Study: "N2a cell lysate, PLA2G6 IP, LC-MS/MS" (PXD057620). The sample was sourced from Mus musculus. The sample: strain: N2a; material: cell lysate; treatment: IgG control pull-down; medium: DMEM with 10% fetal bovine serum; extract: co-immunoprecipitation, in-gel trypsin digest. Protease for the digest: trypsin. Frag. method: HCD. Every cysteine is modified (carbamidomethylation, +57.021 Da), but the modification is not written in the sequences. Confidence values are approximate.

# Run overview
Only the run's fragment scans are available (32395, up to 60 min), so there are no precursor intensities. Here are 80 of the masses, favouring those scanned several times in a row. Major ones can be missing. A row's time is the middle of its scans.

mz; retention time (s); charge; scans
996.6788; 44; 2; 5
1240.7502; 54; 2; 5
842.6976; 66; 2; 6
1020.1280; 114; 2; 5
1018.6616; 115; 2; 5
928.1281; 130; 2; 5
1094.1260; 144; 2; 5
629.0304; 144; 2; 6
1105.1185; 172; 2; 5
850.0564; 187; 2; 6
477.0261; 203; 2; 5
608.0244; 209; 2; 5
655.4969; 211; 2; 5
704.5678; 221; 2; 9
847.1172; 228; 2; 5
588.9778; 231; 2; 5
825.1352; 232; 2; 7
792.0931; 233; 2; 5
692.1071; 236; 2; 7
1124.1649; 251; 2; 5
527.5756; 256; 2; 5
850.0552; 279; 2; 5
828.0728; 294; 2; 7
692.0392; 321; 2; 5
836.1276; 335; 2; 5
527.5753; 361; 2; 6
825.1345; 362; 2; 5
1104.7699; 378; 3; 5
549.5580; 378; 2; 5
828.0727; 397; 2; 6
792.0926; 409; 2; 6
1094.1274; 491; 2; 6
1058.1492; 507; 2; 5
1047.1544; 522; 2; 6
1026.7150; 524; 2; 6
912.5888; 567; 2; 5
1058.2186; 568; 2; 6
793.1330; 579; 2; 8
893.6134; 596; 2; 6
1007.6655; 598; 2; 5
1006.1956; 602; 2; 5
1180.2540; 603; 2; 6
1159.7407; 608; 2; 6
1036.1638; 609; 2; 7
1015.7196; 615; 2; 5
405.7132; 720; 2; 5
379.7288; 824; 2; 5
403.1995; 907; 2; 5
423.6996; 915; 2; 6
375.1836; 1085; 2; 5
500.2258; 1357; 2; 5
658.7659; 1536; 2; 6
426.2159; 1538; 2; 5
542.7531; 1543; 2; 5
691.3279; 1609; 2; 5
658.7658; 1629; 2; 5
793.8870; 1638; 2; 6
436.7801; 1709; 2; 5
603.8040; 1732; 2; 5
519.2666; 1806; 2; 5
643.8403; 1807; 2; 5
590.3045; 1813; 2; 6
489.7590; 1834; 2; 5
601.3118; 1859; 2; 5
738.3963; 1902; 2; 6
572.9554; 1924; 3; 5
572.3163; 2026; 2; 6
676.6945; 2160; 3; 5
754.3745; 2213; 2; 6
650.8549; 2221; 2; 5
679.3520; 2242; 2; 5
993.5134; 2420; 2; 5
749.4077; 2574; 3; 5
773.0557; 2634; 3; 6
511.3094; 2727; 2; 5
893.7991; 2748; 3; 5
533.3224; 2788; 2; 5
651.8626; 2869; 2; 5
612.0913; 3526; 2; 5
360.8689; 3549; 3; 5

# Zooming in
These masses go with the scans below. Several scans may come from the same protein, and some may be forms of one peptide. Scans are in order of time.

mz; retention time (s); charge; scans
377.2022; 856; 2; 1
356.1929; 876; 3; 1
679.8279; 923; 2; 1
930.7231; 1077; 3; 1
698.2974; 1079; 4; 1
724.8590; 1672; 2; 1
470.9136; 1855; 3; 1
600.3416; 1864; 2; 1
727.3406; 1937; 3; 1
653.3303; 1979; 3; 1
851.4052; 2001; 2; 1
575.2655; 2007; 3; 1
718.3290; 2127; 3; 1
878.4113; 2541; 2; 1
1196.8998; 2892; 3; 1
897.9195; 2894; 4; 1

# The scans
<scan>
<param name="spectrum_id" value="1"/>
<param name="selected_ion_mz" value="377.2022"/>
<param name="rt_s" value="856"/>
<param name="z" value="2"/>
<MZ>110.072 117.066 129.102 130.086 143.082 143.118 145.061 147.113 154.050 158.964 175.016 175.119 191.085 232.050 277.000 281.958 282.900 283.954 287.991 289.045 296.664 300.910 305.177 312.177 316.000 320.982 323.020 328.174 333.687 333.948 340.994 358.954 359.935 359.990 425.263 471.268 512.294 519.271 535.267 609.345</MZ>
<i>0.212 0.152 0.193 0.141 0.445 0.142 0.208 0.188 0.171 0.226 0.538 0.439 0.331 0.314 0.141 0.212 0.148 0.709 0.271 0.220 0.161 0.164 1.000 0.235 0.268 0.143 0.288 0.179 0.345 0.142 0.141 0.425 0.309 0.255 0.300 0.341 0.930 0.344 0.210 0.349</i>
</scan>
Best match: SGPSLHR (99%)
Ions assigned: Imm-H (110.072), a2+ (117.066), b2+ (145.061), y1+ (175.119), y5-NH3++ (296.664), y5++ (305.177), y2+ (312.177), y6++ (333.687), y3+ (425.263), y4+ (512.294), y5+ (609.345)

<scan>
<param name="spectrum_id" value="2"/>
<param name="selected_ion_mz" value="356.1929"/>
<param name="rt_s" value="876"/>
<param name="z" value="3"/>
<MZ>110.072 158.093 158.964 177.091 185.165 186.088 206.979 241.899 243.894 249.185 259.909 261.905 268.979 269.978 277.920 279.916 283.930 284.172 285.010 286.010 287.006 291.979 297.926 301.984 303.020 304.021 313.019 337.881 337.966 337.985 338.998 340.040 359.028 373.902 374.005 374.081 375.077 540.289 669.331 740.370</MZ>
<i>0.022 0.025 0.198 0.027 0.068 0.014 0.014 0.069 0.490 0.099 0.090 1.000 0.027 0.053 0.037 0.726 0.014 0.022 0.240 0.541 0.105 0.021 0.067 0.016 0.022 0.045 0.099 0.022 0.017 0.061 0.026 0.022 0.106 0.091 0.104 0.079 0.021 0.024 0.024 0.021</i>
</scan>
Best match: VINAENAAHK (90%)
Ions assigned: Imm-H (110.072), a2+ (185.165), y2+ (284.172), y5+ (540.289), y6+ (669.331), y7+ (740.370)

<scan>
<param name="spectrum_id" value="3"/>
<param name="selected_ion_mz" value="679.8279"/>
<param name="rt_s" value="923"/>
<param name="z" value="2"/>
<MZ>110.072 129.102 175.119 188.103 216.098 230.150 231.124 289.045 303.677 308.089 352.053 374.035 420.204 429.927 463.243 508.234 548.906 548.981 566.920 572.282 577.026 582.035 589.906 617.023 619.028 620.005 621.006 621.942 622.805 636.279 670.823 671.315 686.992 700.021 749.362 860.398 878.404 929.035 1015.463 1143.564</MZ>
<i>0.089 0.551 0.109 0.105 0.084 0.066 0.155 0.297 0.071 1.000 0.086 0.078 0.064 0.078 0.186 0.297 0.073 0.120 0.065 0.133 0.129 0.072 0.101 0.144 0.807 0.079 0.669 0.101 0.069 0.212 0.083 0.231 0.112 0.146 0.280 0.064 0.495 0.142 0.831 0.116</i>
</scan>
Best match: NTKHEISEMNR (99%)
Ions assigned: Imm-H (110.072), y1+ (175.119), a2+ (188.103), b2+ (216.098), internal TK (230.150), y3+ (420.204), b4-H2O+ (463.243), y8++ (508.234), y9++ (572.282), y10++ (622.805), y5+ (636.279), prec-H2O++ (670.823), prec-NH3++ (671.315), y6+ (749.362), y7-H2O+ (860.398), y7+ (878.404), y8+ (1015.463), y9+ (1143.564)

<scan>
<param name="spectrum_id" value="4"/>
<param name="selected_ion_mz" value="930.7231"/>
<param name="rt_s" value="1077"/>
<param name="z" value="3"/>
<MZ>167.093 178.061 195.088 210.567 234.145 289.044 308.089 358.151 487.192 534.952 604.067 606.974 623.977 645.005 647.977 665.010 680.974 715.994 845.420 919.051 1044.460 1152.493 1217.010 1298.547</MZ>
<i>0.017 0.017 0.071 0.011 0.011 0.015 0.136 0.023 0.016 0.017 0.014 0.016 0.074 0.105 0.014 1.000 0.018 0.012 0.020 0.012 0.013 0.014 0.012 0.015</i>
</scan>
Best match: GHYESGSGQTSGFGQHESGSGQSSGYSK (60%)
Ions assigned: a2+ (167.093), b2+ (195.088), y2+ (234.145), b3+ (358.151), b4+ (487.192), y11+ (1044.460), y24++ (1152.493), y25++ (1217.010), y26++ (1298.547)

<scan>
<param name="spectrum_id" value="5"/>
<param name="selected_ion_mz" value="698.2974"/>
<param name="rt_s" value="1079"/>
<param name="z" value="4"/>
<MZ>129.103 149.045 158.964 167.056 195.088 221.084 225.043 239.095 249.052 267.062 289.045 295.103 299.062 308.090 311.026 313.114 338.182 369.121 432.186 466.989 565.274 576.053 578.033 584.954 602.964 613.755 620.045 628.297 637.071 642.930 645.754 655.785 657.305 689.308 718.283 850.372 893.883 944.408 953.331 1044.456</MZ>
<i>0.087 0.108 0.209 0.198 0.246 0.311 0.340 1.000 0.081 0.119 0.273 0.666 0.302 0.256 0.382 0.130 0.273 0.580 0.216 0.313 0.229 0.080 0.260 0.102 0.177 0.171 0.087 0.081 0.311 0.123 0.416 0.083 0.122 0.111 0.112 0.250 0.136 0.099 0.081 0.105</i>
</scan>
Best match: GHYESGSGQTSGFGQHESGSGQSSGYSK (90%)
Ions assigned: y1-H2O+ (129.103), b2+ (195.088), y6+ (628.297), y13++ (655.785), b7+ (718.283), y17++ (850.372), y18++ (893.883), y19++ (944.408), y11+ (1044.456)

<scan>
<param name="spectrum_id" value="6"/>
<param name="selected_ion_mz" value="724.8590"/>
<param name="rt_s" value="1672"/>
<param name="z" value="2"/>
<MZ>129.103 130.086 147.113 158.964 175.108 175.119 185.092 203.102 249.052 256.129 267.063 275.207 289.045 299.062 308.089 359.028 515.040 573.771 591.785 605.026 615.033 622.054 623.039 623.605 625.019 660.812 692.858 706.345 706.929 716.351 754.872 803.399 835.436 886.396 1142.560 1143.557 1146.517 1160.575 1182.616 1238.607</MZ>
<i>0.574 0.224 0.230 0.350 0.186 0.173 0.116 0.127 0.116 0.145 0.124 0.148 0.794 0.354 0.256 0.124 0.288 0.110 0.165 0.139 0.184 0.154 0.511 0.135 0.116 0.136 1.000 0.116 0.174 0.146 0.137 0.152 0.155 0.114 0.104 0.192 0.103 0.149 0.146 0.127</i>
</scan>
Best match: TTAENEFVM(ox)LKK and a sodium ion in place of a proton (+21.982 Da), position not fixed by the fragments (40%)
Ions assigned: y1-H2O+ (129.103), y1-NH3+ (130.086), y1+ (147.113), a2+ (175.108), b2-H2O+ (185.092), b2+ (203.102), b3-H2O+ (256.129), y2+ (275.207), prec-CH4SO++ (692.858), prec-NH3++ (716.351), y10-CH4SO+ (1182.616), b11-CH4SO+ (1238.607)

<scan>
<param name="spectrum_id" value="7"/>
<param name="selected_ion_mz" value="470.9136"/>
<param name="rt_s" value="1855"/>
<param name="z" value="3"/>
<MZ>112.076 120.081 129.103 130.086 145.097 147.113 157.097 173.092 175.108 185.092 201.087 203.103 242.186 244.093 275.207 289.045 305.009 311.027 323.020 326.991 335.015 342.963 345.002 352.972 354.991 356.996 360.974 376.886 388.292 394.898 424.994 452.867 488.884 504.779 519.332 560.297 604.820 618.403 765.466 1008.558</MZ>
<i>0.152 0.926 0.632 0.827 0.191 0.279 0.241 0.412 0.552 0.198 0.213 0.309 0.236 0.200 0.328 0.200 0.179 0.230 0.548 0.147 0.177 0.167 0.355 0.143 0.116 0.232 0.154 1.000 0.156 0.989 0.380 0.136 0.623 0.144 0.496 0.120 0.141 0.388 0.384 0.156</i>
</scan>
Best match: TTAENEFVMLKK (99%)
Ions assigned: Imm-F (120.081), y1-H2O+ (129.103), y1-NH3+ (130.086), internal TA-CO (145.097), y1+ (147.113), internal TA (173.092), a2+ (175.108), b2-H2O+ (185.092), internal AE (201.087), b2+ (203.103), internal LK (242.186), internal EN (244.093), y2+ (275.207), y3+ (388.292), y8++ (504.779), y4+ (519.332), y9-H2O++ (560.297), y10++ (604.820), y5+ (618.403), y6+ (765.466), y8+ (1008.558)

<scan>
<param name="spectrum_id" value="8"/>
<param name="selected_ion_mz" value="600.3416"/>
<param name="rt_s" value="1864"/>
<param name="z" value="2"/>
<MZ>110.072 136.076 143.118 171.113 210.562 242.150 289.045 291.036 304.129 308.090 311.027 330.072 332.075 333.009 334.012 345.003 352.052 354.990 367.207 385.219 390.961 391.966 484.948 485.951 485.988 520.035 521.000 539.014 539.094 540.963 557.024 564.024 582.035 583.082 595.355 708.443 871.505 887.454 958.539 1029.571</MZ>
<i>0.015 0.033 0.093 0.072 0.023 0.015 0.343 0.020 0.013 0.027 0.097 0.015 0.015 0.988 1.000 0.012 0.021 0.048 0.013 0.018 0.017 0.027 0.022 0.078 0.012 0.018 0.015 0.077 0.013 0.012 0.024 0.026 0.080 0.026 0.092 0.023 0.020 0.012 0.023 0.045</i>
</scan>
Best match: AVASEIFKGKK and a sodium ion in place of a proton (+21.982 Da), position not fixed by the fragments (30%)
Ions assigned: a2+ (143.118), b2+ (171.113), b3+ (242.150), y7+ (871.505), y8+ (958.539), y9+ (1029.571)

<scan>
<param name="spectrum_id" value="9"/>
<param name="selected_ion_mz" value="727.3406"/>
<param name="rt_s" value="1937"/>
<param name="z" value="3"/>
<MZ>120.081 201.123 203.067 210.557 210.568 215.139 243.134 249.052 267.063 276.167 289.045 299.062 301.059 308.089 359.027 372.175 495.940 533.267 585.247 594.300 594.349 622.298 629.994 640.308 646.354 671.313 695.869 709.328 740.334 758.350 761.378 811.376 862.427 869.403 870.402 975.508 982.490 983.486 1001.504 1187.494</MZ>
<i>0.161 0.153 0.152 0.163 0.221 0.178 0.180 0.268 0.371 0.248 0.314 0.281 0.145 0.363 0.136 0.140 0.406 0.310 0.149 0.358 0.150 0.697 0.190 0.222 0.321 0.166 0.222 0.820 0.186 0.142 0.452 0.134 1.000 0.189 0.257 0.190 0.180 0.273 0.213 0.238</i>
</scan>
Best match: SLHGEFSASDSSLTDIQETR (90%)
Ions assigned: Imm-F (120.081), b2+ (201.123), y2+ (276.167), y4+ (533.267), y5+ (646.354), b6+ (671.313), b7-H2O+ (740.334), b7+ (758.350), y6+ (761.378), b8-H2O+ (811.376), y7+ (862.427), y8+ (975.508), b12-H2O+ (1187.494)

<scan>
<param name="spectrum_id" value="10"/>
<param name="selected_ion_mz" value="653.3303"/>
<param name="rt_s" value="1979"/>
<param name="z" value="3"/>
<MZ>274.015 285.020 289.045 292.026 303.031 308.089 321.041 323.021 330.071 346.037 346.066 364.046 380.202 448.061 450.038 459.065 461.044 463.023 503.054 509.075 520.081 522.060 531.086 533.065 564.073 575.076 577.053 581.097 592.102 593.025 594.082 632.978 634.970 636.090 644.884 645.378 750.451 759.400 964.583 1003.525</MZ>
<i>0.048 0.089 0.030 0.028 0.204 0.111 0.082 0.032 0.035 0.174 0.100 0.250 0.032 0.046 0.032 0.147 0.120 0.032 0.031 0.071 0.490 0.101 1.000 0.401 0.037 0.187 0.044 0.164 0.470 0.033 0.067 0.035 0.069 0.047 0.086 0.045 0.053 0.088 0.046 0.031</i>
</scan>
Best match: FHALSSPQSPFPTTPTSR (60%)
Ions assigned: y7++ (380.202), y7+ (759.400), y9+ (1003.525)

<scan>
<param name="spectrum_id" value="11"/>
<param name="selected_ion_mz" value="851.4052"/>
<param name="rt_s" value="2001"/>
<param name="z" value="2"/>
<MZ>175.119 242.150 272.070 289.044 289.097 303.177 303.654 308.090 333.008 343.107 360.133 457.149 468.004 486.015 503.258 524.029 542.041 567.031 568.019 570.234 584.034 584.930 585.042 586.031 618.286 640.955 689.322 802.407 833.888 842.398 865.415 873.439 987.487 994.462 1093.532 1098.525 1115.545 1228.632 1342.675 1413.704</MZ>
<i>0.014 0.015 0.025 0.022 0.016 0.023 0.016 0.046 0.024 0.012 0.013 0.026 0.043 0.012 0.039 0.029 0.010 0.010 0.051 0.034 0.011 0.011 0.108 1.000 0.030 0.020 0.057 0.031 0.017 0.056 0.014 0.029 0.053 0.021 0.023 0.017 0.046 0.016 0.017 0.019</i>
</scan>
Best match: QCANLQNAIADAEQR (99%)
Ions assigned: y1+ (175.119), b2-NH3+ (272.070), b2+ (289.097), y2+ (303.177), b3-NH3+ (343.107), b3+ (360.133), b4-NH3+ (457.149), y4+ (503.258), b5-NH3+ (570.234), y5+ (618.286), y6+ (689.322), y7+ (802.407), prec-H2O++ (842.398), y8+ (873.439), y9+ (987.487), y10-NH3+ (1098.525), y10+ (1115.545), y11+ (1228.632), y12+ (1342.675), y13+ (1413.704)

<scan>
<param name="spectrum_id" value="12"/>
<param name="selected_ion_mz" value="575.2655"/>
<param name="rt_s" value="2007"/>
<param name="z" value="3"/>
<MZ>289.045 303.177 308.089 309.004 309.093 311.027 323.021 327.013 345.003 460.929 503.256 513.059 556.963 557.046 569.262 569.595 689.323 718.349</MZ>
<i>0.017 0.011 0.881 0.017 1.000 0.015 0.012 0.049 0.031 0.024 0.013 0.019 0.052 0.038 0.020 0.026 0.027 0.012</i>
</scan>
Best match: QCANLQNAIADAEQR and a sodium ion in place of a proton (+21.982 Da), position not fixed by the fragments (40%)
Ions assigned: y2+ (303.177), y4+ (503.256), y10++ (569.262), prec-NH3+++ (569.595), y13++ (718.349)

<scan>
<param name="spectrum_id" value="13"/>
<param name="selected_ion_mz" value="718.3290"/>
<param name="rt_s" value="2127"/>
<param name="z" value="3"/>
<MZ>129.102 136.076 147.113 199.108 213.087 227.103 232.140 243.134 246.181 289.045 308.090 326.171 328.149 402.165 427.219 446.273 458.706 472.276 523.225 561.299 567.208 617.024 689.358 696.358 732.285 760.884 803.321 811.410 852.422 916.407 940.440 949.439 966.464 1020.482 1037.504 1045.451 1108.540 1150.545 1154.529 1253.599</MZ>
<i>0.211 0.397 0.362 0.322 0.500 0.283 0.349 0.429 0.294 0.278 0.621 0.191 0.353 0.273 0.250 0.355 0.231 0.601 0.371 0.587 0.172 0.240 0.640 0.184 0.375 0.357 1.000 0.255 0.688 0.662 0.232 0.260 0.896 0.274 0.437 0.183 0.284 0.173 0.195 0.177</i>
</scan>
Best match: EMEENVALEAANYQDTIGR (75%)
Ions assigned: Imm-Y (136.076), y2+ (232.140), internal LE (243.134), y4+ (446.273), y5+ (561.299), y6+ (689.358), b6+ (732.285), y14++ (760.884), b7+ (803.321), y7+ (852.422), b8+ (916.407), y8-NH3+ (949.439), y8+ (966.464), y9-NH3+ (1020.482), y9+ (1037.504), b9+ (1045.451), y10+ (1108.540)

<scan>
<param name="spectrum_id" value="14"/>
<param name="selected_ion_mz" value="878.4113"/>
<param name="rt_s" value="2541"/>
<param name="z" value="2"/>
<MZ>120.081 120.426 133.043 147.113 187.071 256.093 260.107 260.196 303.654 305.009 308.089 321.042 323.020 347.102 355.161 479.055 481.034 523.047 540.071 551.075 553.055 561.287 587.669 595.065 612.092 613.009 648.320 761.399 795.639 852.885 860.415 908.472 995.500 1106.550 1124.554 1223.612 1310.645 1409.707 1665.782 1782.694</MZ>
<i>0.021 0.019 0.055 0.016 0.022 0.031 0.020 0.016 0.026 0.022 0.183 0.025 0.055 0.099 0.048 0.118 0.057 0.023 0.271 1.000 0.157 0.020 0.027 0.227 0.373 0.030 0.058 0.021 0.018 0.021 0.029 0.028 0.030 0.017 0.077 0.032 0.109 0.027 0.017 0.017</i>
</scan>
Best match: GECVSVESFISGEDIK (99%)
Ions assigned: Imm-F (120.081), Imm-C(cam) (133.043), y1+ (147.113), b2+ (187.071), y2+ (260.196), b3+ (347.102), y5+ (561.287), y6+ (648.320), y7+ (761.399), y8+ (908.472), y9+ (995.500), y10+ (1124.554), y11+ (1223.612), y12+ (1310.645), y13+ (1409.707)

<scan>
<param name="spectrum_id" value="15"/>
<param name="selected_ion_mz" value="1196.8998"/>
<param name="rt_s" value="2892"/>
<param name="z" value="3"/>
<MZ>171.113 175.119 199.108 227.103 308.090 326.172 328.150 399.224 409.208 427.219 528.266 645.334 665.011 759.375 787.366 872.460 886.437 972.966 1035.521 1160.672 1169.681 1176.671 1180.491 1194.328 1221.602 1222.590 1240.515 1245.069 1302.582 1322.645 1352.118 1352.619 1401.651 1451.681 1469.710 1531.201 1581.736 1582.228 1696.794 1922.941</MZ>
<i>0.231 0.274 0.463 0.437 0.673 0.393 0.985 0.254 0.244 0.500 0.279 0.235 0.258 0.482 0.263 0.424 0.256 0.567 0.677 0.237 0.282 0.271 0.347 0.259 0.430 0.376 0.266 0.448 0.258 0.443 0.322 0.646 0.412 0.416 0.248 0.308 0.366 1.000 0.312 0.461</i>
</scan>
Best match: TPEVTCVVVDVSQDDPEVQFTWYINNEQVR, carrying a sodium ion in place of a proton (+21.982 Da) at an undetermined site (90%)
Ions assigned: a2+ (171.113), y1+ (175.119), b2+ (199.108), internal PE (227.103), internal PEV (326.172), b3+ (328.150), a4+ (399.224), b4-H2O+ (409.208), b4+ (427.219), b5+ (528.266), y5+ (645.334), y6+ (759.375), b7+ (787.366), y7+ (872.460), b8+ (886.437), y8+ (1035.521), y9+ (1221.602), y20++ (1245.069), y21++ (1302.582), y10+ (1322.645), y22++ (1352.118), y22++ M+1 (1352.619), y23++ (1401.651), y11+ (1469.710), y25++ (1531.201), y26++ (1581.736), y26++ M+1 (1582.228), y15+ (1922.941)

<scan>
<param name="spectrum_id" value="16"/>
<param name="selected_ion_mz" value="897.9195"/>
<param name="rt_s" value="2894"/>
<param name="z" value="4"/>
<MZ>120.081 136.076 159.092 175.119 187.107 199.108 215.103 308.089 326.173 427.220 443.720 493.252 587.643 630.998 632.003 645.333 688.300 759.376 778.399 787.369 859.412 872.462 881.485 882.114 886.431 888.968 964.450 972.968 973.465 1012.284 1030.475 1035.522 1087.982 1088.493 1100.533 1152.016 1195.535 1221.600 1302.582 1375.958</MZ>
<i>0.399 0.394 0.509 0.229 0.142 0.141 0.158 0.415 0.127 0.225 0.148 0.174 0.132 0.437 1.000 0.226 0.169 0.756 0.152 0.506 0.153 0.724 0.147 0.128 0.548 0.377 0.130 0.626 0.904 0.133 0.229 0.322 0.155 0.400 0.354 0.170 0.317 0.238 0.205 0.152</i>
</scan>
Same neutral mass as scan 15, in a different charge state and at about the same time. A modification may sit on another residue here, which would move the fragments between the two sites. Shared peaks include scan 15's b8+, y1+, y5+, y6+, y7+, y8+, y9+ and y21++.
Best match: TPEVTCVVVDVSQDDPEVQFTWYINNEQVR plus a sodium ion in place of a proton (+21.982 Da), site not determined (90%)
Ions assigned: Imm-F (120.081), Imm-Y (136.076), Imm-W (159.092), y1+ (175.119), internal VS (187.107), b2+ (199.108), internal VD (215.103), internal PEV (326.173), b4+ (427.220), y5+ (645.333), b6+ (688.300), y6+ (759.376), b7+ (787.369), y7+ (872.462), b8+ (886.431), y15-NH3++ (964.450), y15++ (972.968), y15++ M+1 (973.465), y16++ (1030.475), y8+ (1035.522), y17++ (1087.982), b10+ (1100.533), y18++ (1152.016), y19++ (1195.535), y9+ (1221.600), y21++ (1302.582)

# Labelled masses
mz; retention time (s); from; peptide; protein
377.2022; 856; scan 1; SGPSLHR; Sipa1l1
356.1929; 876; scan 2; VINAENAAHK; Sipa1l1 (or a close relative)
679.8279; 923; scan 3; NTKHEISEMNR; KRT5 of Homo sapiens (or a close relative), a contaminant
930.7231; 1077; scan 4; GHYESGSGQTSGFGQHESGSGQSSGYSK (uncertain); HRNR of Homo sapiens, a contaminant, if the peptide is right
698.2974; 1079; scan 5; GHYESGSGQTSGFGQHESGSGQSSGYSK; HRNR of Homo sapiens, a contaminant
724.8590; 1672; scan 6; TTAENEFVM(ox)LKK with a sodium ion in place of a proton (+21.982 Da) (unlocalised) (only a guess); KRT5 of Homo sapiens (or a close relative), a contaminant, if the peptide is right
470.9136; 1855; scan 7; TTAENEFVMLKK; KRT5 of Homo sapiens (or a close relative), a contaminant
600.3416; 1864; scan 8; AVASEIFKGKK + a sodium ion in place of a proton (+21.982 Da) (site open) (only a guess); Myo1c, if the peptide is right
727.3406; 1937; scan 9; SLHGEFSASDSSLTDIQETR; Sipa1l1
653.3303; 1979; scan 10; FHALSSPQSPFPTTPTSR (uncertain); Sipa1l1, if the peptide is right
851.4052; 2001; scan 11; QCANLQNAIADAEQR; KRT5 of Homo sapiens (or a close relative), a contaminant
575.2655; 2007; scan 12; QCANLQNAIADAEQR and a sodium ion in place of a proton (+21.982 Da), position not fixed by the fragments (only a guess); KRT5 of Homo sapiens (or a close relative), a contaminant, if the peptide is right
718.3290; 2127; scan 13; EMEENVALEAANYQDTIGR (uncertain); -
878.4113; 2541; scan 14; GECVSVESFISGEDIK; Sipa1l1
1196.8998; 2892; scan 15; TPEVTCVVVDVSQDDPEVQFTWYINNEQVR, carrying a sodium ion in place of a proton (+21.982 Da) at an undetermined site; -
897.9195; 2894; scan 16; TPEVTCVVVDVSQDDPEVQFTWYINNEQVR and a sodium ion in place of a proton (+21.982 Da), position not fixed by the fragments; -

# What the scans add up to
- Scans 1, 2, 9 and 14: 4 peptides of Signal-induced proliferation-associated 1-like protein 1 (Sipa1l1, Q8C0T5). These scans cover residues 198-204, 788-797, 921-936 and 1618-1637 of its 1782 residues. 1 of the peptides could also come from a close relative. Scan 10 may belong here too.
- Scans 3, 7 and 11: 3 peptides of Keratin, type II cytoskeletal 5 (KRT5, P13647, Homo sapiens), a common contaminant. These scans cover residues 266-277, 381-391 and 406-420 of its 590 residues. Scans 6 and 12 may belong here too.